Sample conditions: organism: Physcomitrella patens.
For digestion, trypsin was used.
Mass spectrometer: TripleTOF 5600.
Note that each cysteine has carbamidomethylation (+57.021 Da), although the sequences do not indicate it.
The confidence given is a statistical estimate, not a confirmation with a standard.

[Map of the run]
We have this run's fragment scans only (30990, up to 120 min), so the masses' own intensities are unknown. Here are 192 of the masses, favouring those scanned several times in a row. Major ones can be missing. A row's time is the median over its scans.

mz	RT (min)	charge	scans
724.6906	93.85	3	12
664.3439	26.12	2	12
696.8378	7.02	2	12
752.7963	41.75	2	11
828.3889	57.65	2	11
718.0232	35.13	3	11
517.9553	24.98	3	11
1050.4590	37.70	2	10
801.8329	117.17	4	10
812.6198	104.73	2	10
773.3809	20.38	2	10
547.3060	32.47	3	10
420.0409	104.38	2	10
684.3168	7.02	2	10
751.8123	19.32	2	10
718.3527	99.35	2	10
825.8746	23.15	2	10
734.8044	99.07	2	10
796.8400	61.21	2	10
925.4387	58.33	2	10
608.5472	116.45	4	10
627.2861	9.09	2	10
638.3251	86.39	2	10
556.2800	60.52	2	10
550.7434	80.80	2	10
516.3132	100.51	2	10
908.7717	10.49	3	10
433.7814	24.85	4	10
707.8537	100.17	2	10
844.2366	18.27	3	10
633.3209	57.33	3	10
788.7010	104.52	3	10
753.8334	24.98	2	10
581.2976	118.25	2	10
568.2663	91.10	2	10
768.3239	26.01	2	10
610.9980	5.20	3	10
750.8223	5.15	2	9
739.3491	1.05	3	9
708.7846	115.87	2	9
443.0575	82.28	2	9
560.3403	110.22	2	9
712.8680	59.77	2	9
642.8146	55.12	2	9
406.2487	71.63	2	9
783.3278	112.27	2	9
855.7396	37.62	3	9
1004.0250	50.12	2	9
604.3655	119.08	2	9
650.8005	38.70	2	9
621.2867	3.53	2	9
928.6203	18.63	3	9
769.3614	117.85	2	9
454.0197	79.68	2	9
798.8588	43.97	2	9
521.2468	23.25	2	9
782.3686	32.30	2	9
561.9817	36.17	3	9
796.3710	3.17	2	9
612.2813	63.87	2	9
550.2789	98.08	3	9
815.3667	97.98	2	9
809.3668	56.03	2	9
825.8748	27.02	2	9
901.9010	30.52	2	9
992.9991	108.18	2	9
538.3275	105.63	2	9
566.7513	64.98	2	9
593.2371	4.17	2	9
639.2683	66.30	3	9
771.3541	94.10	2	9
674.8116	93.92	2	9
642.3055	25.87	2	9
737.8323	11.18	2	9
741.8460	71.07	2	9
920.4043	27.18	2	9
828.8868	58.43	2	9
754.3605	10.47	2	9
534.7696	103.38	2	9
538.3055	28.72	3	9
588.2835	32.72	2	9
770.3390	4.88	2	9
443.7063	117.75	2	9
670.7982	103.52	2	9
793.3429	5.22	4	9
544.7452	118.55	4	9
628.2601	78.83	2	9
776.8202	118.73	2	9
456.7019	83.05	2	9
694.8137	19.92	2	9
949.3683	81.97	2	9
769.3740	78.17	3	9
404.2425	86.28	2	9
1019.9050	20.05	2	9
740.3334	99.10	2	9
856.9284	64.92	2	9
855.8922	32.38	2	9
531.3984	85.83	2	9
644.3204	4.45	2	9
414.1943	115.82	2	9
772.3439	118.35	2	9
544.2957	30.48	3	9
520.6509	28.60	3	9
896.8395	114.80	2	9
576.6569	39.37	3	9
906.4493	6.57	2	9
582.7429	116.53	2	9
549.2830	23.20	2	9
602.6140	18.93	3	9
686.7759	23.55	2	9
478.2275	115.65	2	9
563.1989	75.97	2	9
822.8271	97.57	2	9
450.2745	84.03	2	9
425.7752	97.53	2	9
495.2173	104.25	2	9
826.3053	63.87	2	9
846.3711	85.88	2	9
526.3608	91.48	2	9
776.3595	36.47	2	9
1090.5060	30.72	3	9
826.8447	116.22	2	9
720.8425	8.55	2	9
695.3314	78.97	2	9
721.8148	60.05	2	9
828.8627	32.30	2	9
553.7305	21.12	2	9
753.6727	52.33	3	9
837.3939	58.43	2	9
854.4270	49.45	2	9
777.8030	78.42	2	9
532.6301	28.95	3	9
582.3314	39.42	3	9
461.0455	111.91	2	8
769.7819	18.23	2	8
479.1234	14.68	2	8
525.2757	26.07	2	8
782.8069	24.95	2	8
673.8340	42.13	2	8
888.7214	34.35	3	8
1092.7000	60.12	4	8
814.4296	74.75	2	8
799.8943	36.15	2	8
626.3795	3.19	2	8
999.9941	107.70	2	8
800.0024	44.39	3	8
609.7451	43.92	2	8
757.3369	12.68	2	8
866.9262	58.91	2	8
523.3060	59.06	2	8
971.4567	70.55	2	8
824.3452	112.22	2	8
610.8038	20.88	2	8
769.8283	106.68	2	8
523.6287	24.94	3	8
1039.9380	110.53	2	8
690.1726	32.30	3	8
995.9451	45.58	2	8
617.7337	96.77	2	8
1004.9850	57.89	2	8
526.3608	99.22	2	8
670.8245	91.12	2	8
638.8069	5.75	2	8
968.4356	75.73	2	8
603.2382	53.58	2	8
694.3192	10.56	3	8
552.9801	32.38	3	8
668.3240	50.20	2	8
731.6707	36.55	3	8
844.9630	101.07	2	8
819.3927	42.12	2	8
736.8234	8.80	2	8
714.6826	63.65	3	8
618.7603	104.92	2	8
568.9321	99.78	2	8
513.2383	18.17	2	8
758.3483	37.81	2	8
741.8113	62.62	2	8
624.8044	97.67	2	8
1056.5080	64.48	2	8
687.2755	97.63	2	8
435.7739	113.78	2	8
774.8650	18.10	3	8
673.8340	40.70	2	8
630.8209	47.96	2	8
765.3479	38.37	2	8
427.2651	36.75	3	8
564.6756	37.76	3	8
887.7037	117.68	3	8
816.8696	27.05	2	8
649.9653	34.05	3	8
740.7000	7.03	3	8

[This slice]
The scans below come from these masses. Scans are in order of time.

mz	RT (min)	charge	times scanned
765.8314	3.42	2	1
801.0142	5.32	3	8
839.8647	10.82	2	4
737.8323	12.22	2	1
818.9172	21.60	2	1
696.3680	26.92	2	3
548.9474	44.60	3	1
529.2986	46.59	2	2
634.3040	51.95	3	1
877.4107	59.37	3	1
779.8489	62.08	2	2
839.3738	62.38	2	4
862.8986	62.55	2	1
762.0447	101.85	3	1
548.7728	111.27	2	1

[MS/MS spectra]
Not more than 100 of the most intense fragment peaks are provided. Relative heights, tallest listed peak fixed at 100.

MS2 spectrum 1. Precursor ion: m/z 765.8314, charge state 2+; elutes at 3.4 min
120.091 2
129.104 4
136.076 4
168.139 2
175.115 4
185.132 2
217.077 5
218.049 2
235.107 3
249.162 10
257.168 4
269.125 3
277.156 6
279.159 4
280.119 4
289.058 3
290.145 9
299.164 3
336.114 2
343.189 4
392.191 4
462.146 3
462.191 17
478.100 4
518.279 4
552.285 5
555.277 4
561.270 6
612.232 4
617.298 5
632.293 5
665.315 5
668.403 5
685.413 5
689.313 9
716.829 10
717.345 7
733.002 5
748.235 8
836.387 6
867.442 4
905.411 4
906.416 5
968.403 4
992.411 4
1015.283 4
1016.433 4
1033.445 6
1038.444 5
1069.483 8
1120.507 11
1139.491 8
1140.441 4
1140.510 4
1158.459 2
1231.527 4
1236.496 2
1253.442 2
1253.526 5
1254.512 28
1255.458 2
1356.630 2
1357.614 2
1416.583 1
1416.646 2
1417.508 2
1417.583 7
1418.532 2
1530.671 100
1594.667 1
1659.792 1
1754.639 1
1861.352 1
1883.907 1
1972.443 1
Fragment annotation: 290.145 y2, 462.191 y4, 561.270 y5, 632.293 y6, 689.313 y7, 836.387 y8, 185.132 b2, 1069.483 b10, 905.411 y9-H3PO4, 1120.507 y11-H3PO4
Top candidate: ALQSQS[+79.9663]FGAVGDDR
Conf.: 0.60
Also possible: ALQS[+79.9663]QSFGAVGDDR - 0.35

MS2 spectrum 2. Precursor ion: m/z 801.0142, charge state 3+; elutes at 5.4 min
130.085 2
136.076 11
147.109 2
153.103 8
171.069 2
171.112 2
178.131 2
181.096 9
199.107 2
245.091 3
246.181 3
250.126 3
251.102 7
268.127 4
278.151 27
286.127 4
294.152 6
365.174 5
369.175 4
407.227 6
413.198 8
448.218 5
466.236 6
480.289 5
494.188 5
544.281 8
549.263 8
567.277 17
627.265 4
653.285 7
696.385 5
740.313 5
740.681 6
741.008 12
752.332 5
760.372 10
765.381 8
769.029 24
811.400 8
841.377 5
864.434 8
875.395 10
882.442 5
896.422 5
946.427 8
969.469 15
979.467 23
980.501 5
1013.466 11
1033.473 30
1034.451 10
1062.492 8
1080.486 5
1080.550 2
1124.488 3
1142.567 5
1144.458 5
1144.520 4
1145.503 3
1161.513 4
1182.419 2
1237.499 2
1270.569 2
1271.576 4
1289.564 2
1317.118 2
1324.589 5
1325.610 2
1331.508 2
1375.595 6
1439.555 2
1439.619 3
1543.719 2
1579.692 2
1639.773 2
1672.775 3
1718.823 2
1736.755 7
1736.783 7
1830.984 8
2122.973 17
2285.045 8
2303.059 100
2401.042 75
Fragment annotation: 294.152 y2, 407.227 y3, 544.281 y4, 760.372 y6, 875.395 y7, 946.427 y8, 1033.473 y9, 1161.513 y10, 1324.589 y11, 1439.619 y12, 1736.783 y15, 1013.466 y18++, 2122.973 y19, 740.681 y20+++, 130.085 y1-NH3, 811.400 y7-CH4SO, 969.469 y9-CH4SO, 181.096 b2-H3PO4, 278.151 b3-H3PO4, 466.236 b5-H3PO4, 567.277 b6-H3PO4, 765.381 b8-H3PO4, 864.434 b9-H3PO4, 979.467 b10-H3PO4, 1543.719 b15-H3PO4, 2401.042 precursor, 494.188 int. DYQS, 136.076 imm Y
Top candidate: T[+79.9663]PPSTTPTVDYQSADSEHLM[+15.9949]K
Conf.: 0.99

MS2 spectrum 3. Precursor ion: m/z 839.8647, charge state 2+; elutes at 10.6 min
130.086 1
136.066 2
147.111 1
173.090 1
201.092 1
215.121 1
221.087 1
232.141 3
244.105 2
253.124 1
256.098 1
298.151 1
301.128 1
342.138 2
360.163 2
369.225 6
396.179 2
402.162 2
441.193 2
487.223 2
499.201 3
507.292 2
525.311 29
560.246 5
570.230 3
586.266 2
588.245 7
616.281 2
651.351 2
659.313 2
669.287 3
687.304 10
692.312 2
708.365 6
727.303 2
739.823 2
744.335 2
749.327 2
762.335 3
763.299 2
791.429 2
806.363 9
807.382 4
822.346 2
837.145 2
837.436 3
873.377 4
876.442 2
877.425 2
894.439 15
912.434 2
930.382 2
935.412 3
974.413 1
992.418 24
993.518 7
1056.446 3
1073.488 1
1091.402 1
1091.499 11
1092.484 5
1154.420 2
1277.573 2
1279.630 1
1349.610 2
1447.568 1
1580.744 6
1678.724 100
Fragment annotation: 232.141 y2, 525.311 y5, 692.312 y6, 749.327 y7, 806.363 y8, 935.412 y9, 992.418 y10, 1091.499 y11, 1277.573 y12, 739.823 y15++, 402.162 b5, 588.245 b6, 687.304 b7, 744.335 b8, 873.377 b9, 930.382 b10, 1154.420 b12, 1447.568 b15, 651.351 y7-H3PO4, 708.365 y8-H3PO4, 837.436 y9-H3PO4, 894.439 y10-H3PO4, 974.413 y10-H2O, 993.518 y11-H3PO4, 1073.488 y11-H2O, 570.230 b6-H2O, 669.287 b7-H2O, 1056.446 b12-H3PO4, 1349.610 b15-H3PO4, 173.090 a2, 560.246 a6, 659.313 a7, 1678.724 precursor, 301.128 int. GGW
Top candidate: AESGGWVGEGGS[+79.9663]PPVGR
Conf.: 0.99

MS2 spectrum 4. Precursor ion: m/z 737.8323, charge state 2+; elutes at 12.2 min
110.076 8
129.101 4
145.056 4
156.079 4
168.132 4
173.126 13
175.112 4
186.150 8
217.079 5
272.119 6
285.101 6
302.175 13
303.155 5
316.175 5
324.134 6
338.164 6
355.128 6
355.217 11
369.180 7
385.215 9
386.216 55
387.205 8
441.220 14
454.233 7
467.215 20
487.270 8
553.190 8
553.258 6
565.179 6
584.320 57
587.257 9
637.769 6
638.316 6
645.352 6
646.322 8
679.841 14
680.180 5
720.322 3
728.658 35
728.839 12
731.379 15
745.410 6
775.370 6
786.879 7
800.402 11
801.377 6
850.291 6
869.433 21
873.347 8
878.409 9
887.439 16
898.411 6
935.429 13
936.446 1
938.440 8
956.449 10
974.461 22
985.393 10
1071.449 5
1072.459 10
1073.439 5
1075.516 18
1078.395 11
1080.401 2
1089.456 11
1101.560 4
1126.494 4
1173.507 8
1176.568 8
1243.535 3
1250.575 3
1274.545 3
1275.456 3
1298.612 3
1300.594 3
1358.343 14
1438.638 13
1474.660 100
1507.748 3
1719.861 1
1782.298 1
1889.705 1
Fragment annotation: 386.216 y4, 487.270 y5, 584.320 y6, 731.379 y7, 1072.459 y10, 1173.507 y11, 587.257 y11++, 1274.545 y12, 637.769 y12++, 302.175 b3, 1089.456 b10, 1243.535 b12, 800.402 y8-H3PO4, 887.439 y9-H3PO4, 974.461 y10-H3PO4, 1075.516 y11-H3PO4, 1176.568 y12-H3PO4, 385.215 b4-H2O, 646.322 b7-H3PO4, 873.347 b8-H2O, 1071.449 b10-H2O, 173.126 a2, 728.839 precursor-H2O++
Top candidate: SLTTSSS[+79.9663]FPTPGGR
Conf.: 0.60
Also possible: SLTTSS[+79.9663]SFPTPGGR - 0.35

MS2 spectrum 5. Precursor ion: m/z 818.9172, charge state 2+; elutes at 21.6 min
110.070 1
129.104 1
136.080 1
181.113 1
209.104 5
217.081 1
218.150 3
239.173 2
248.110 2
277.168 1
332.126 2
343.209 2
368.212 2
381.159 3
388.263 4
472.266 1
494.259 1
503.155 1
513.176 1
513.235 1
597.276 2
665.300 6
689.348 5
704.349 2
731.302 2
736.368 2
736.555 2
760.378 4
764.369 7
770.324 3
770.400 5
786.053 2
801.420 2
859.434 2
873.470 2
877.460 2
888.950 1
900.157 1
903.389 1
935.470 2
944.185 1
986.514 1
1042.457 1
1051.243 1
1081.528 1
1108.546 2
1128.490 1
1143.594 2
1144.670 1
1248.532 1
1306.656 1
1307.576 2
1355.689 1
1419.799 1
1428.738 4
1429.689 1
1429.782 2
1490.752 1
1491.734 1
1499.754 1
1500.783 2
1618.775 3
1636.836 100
Fragment annotation: 218.150 y2, 689.348 y7, 760.378 y8, 873.470 y9, 1143.594 y12, 1428.738 y15, 1499.754 y16, 209.104 b2, 665.300 b7, 764.369 b8, 877.460 b9, 129.104 y1-H2O, 248.110 b3-H2O, 859.434 b9-H2O, 494.259 b11-H2O++, 1636.836 precursor, 110.070 imm H
Top candidate: HAGDLGNVIAGEDGIAK
Conf.: 0.99

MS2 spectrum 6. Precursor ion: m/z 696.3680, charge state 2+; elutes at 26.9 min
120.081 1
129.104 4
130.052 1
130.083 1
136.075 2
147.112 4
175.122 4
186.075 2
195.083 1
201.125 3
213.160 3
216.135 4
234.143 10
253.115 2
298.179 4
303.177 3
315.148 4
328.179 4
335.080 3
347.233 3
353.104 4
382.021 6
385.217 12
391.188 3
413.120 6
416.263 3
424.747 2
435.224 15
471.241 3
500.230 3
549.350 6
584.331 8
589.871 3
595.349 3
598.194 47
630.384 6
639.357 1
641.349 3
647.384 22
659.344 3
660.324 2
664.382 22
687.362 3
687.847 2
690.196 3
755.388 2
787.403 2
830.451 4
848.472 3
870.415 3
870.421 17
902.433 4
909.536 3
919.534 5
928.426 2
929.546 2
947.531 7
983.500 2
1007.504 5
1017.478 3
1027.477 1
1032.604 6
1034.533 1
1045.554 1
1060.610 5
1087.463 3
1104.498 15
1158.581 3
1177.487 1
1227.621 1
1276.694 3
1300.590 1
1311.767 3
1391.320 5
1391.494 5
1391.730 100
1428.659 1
Fragment annotation: 147.112 y1, 234.143 y2, 347.233 y3, 630.384 y6, 1007.504 y9, 1276.694 y11, 385.217 b3, 595.349 b5, 1158.581 b10, 130.083 y1-NH3, 216.135 y2-H2O, 909.536 y9-H3PO4, 589.871 y11-H3PO4++, 664.382 b6-H3PO4, 848.472 b8-H3PO4, 928.426 b8-H2O, 947.531 b9-H3PO4, 1027.477 b9-H2O, 1060.610 b10-H3PO4, 1227.621 b11-H2O, 201.125 a2, 647.384 precursor-H3PO4++, 687.362 precursor-H2O++, 687.847 precursor-NH3++
Top candidate: DLRPIS[+79.9663]PSVISK
Conf.: 0.99

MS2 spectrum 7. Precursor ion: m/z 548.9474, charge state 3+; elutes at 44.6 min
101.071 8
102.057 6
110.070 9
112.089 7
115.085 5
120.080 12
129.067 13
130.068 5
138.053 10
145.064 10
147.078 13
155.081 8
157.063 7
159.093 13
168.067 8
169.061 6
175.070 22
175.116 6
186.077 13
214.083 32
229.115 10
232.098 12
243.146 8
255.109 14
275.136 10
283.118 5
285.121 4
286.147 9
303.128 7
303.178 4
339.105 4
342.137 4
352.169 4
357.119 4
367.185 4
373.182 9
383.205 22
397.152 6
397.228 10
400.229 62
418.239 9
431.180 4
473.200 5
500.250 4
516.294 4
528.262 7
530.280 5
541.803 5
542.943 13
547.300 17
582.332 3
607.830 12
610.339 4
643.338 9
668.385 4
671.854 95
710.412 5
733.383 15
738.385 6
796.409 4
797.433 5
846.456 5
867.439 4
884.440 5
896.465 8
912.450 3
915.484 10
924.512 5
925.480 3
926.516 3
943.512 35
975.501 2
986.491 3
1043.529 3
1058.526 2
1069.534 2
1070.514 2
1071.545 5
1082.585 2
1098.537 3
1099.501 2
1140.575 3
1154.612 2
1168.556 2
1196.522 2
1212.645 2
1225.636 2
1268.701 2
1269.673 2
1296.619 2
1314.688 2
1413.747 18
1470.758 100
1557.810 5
Fragment annotation: 175.116 y1, 303.178 y3, 400.229 y4, 547.300 y5, 733.383 y6, 846.456 y7, 943.512 y8, 607.830 y10++, 643.338 y11++, 671.854 y12++, 1413.747 y13, 1470.758 y14, 1557.810 y15, 175.070 b2, 303.128 b4, 431.180 b6, 912.450 b10, 1098.537 b11, 286.147 y3-NH3, 383.205 y4-NH3, 530.280 y5-NH3, 1082.585 y9-NH3, 541.803 y9-NH3++, 157.063 b2-H2O, 214.083 b3-H2O, 285.121 b4-H2O, 342.137 b5-H2O, 147.078 a2, 275.136 a4, 542.943 precursor-H2O+++, 101.071 int. GA-CO, 129.067 int. GA, 155.081 int. PG, 120.080 imm F, 159.093 imm W
Top candidate: SSGAGADRPLWFPGAR
Conf.: 0.99

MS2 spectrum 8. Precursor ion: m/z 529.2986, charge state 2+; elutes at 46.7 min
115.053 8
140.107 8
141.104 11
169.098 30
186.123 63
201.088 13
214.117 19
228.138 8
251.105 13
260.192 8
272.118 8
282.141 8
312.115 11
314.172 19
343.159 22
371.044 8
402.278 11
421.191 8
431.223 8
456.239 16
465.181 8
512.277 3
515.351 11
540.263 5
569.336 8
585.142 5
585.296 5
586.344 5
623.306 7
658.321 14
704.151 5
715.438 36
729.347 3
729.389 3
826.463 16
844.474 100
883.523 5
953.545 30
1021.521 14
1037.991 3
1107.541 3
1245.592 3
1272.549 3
Fragment annotation: 260.192 y2, 515.351 y5, 715.438 y7, 844.474 y8, 214.117 b2, 343.159 b3, 826.463 y8-H2O, 186.123 a2, 201.088 int. EA, 314.172 int. AEI
Top candidate: NVEAEIAALK
Conf.: 0.99

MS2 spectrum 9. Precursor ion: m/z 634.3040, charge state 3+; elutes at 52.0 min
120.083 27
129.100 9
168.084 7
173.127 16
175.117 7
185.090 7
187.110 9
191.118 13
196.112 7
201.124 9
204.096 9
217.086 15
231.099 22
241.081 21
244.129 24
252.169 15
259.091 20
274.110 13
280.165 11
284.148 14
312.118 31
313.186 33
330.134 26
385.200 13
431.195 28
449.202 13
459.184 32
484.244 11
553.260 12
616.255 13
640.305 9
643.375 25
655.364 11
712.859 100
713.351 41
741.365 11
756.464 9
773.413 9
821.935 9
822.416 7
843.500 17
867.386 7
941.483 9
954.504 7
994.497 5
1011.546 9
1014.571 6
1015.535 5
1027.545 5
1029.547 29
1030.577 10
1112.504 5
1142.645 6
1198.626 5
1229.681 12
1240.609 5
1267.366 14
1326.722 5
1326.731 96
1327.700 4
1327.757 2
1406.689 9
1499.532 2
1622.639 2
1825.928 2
Fragment annotation: 640.305 y5, 741.365 y6, 941.483 y8, 1240.609 y11, 712.859 y13++, 259.091 b2, 330.134 b3, 313.186 y3-H3PO4, 643.375 y6-H3PO4, 756.464 y7-H3PO4, 843.500 y8-H3PO4, 1029.547 y10-H3PO4, 1142.645 y11-H3PO4, 1229.681 y12-H3PO4, 1326.722 y13-H3PO4, 1406.689 y13-H2O, 241.081 b2-H2O, 312.118 b3-H2O, 459.184 b4-H2O, 231.099 a2, 201.124 int. SL, 484.244 int. PSLGE, 120.083 imm F
Top candidate: EEAFPSLGESLTTKPS[+79.9663]K
Conf.: 0.90
Also possible: EEAFPSLGESLTT[+79.9663]KPSK - 0.05

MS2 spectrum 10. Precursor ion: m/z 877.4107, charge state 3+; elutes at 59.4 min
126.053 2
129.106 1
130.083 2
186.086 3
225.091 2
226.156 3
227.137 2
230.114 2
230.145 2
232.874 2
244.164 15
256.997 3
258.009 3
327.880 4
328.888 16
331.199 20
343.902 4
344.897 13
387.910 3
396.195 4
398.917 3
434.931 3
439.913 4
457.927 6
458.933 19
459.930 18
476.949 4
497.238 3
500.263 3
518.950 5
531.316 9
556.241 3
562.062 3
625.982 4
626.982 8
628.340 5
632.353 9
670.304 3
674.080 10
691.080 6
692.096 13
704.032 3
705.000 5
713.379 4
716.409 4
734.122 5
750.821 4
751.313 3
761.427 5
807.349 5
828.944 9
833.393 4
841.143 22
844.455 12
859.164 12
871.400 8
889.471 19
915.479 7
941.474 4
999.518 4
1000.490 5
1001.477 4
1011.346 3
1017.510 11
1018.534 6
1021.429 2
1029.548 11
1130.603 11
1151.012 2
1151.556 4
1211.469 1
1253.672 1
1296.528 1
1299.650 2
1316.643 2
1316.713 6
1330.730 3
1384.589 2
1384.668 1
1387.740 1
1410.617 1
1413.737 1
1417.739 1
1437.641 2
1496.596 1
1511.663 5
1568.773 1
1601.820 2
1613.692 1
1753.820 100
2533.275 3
Fragment annotation: 244.164 y2, 331.199 y3, 531.316 y5, 632.353 y6, 889.471 y8, 1017.510 y9, 1130.603 y10, 1417.739 y12, 1601.820 y14, 750.821 b13++, 1613.692 b14, 807.349 b14++, 871.400 b15++, 226.156 y2-H2O, 227.137 y2-NH3, 999.518 y9-H2O, 1000.490 y9-NH3, 500.263 y9-H2O++, 1299.650 y11-NH3, 1296.528 b12-H2O, 1001.477 b18-H3PO4++
Top candidate: KTSFSHSSS[+79.9663]PSTWLQQETSISPK
Conf.: 0.40
Also possible: KTSFSHSS[+79.9663]SPSTWLQQETSISPK - 0.15; KTSFSHS[+79.9663]SSPSTWLQQETSISPK - 0.10; KTS[+79.9663]FSHSSSPSTWLQQETSISPK - 0.10

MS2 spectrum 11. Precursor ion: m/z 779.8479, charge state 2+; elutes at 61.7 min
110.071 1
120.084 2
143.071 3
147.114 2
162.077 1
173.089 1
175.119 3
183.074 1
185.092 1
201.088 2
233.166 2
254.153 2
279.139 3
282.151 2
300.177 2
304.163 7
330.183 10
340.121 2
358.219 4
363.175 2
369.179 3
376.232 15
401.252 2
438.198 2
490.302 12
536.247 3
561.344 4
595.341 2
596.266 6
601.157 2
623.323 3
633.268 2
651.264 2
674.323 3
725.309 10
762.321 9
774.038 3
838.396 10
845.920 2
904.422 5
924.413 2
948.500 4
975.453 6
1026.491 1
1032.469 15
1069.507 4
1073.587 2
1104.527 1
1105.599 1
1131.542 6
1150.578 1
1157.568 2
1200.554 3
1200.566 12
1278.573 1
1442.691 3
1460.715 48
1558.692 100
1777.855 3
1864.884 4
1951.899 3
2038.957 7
Fragment annotation: 175.119 y1, 304.163 y2, 596.266 y4, 725.309 y5, 838.396 y6, 975.453 y7, 1032.469 y8, 1131.542 y9, 1200.566 y10-H3PO4, 674.323 y11-H3PO4++, 330.183 b3-H3PO4, 623.323 b6-H3PO4, 1157.568 b10-H3PO4, 233.166 a2, 1558.692 precursor, 110.071 imm H
Top candidate: LFS[+79.9663]VGHLEYEER
Conf.: 0.99

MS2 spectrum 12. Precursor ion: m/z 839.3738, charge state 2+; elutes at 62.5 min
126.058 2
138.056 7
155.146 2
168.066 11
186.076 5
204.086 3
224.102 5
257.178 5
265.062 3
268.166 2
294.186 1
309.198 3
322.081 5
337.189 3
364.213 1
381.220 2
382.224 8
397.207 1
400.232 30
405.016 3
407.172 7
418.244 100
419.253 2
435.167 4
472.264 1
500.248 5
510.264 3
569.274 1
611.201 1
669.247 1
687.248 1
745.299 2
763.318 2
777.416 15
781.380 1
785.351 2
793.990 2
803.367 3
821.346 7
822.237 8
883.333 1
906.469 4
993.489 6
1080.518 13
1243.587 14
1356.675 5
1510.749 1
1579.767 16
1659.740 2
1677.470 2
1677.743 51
Fragment annotation: 294.186 y2, 381.220 y3, 510.264 y4, 777.416 y7, 906.469 y8, 993.489 y9, 1080.518 y10, 1243.587 y11, 1356.675 y12, 1510.749 y14, 265.062 b2, 322.081 b3, 435.167 b4, 224.102 b3-H3PO4, 337.189 b4-H3PO4, 500.248 b5-H3PO4, 803.367 b8-H3PO4, 883.333 b8-H2O, 407.172 a4, 1677.743 precursor, 268.166 int. PGL
Top candidate: S[+79.9663]PGLYSSEPGLESFK
Conf.: 0.99

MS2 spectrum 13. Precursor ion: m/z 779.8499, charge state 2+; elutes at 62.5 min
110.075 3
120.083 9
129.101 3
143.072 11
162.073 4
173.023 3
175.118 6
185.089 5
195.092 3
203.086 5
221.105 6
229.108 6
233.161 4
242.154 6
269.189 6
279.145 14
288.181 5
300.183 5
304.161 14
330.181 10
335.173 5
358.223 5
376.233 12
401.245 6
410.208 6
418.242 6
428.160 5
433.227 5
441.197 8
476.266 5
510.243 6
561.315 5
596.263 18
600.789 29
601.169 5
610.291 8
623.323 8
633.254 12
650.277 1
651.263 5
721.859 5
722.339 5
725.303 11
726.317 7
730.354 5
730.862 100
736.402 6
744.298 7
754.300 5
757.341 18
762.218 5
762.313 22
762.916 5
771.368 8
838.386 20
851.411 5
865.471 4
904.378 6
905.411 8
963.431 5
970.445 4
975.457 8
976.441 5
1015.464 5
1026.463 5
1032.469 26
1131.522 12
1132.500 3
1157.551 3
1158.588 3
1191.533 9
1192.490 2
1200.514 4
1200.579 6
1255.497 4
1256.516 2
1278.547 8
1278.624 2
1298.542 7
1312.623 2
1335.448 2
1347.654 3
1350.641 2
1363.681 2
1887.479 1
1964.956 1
The same precursor as scan 11. The peaks in common include that scan's y1, y2, y4, y5, y6, y7, y8 and y9.
Fragment annotation: 175.118 y1, 304.161 y2, 596.263 y4, 725.303 y5, 838.386 y6, 975.457 y7, 1032.469 y8, 1131.522 y9, 1298.542 y10, 428.160 b3, 963.431 b8, 1015.464 y8-NH3, 1200.579 y10-H3PO4, 600.789 y10-H3PO4++, 1347.654 y11-H3PO4, 330.181 b3-H3PO4, 623.323 b6-H3PO4, 736.402 b7-H3PO4, 865.471 b8-H3PO4, 433.227 b8-H3PO4++, 1157.551 b10-H3PO4, 233.161 a2, 730.862 precursor-H3PO4++, 120.083 imm F
Top candidate: LFS[+79.9663]VGHLEYEER
Conf.: 0.99

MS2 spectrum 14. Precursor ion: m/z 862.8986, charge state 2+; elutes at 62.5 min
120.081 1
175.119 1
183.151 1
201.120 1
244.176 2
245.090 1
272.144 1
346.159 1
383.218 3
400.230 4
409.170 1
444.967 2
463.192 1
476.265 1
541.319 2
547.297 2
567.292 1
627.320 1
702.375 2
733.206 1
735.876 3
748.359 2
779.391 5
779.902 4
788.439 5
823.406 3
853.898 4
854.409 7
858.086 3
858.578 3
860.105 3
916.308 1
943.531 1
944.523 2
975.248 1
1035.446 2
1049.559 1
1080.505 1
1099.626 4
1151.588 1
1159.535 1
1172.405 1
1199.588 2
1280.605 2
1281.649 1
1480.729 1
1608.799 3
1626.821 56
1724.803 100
Against scan 7, the neutral mass is about 79.96 Da heavier. The peaks in common include that scan's y1, y4, y5 and y8.
Fragment annotation: 175.119 y1, 400.230 y4, 547.297 y5, 943.531 y8, 1099.626 y9, 735.876 y14++, 779.391 y15++, 1080.505 b11-H3PO4, 853.898 precursor-H2O++, 120.081 imm F
Top candidate: S[+79.9663]SGAGADRPLWFPGAR
Conf.: 0.85

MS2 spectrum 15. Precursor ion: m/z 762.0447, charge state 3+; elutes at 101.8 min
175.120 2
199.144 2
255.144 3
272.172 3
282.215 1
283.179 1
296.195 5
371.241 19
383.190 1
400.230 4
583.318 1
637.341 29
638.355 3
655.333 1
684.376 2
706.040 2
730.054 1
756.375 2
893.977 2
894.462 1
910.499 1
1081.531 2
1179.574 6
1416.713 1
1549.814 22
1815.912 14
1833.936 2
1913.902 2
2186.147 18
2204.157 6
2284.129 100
Fragment annotation: 175.120 y1, 272.172 y2, 371.241 y3, 583.318 y5, 684.376 y6, 1549.814 y15, 400.230 b4, 1913.902 b19, 255.144 y2-NH3, 893.977 y18-H3PO4++, 637.341 b7-H3PO4, 1815.912 b19-H3PO4, 756.375 precursor-NH3+++, 2284.129 precursor
Top candidate: VGSRPGT[+79.9663]PGGVSSRPQTPDVPR
Conf.: 0.80

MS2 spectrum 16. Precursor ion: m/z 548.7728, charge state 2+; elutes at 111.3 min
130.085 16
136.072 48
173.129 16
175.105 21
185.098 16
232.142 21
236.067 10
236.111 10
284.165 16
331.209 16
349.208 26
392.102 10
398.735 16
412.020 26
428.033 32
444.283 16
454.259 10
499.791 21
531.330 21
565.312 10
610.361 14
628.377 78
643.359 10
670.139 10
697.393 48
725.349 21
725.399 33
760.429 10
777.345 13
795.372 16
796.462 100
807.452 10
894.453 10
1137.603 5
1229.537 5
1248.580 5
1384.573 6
Fragment annotation: 232.142 y2, 331.209 y3, 531.330 y5, 628.377 y6, 795.372 y7, 894.453 y8, 610.361 y6-H2O, 697.393 y7-H3PO4, 349.208 y7-H3PO4++, 796.462 y8-H3PO4, 398.735 y8-H3PO4++, 284.165 b3-H2O, 175.105 a2, 499.791 precursor-H3PO4++
Top candidate: TTVS[+79.9663]PSLVGR
Conf.: 0.99

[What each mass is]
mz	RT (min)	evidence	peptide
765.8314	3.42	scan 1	ALQSQS[+79.9663]FGAVGDDR (site uncertain)
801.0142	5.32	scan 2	T[+79.9663]PPSTTPTVDYQSADSEHLM[+15.9949]K
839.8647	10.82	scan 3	AESGGWVGEGGS[+79.9663]PPVGR
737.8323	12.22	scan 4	SLTTSSS[+79.9663]FPTPGGR (site uncertain)
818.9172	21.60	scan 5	HAGDLGNVIAGEDGIAK
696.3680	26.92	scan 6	DLRPIS[+79.9663]PSVISK
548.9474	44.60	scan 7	SSGAGADRPLWFPGAR
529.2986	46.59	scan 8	NVEAEIAALK
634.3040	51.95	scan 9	EEAFPSLGESLTTKPS[+79.9663]K (site uncertain)
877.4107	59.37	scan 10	KTSFSHSSS[+79.9663]PSTWLQQETSISPK (only a guess)
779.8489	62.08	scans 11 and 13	LFS[+79.9663]VGHLEYEER
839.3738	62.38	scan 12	S[+79.9663]PGLYSSEPGLESFK
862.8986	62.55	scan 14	S[+79.9663]SGAGADRPLWFPGAR
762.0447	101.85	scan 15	VGSRPGT[+79.9663]PGGVSSRPQTPDVPR (uncertain)
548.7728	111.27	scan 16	TTVS[+79.9663]PSLVGR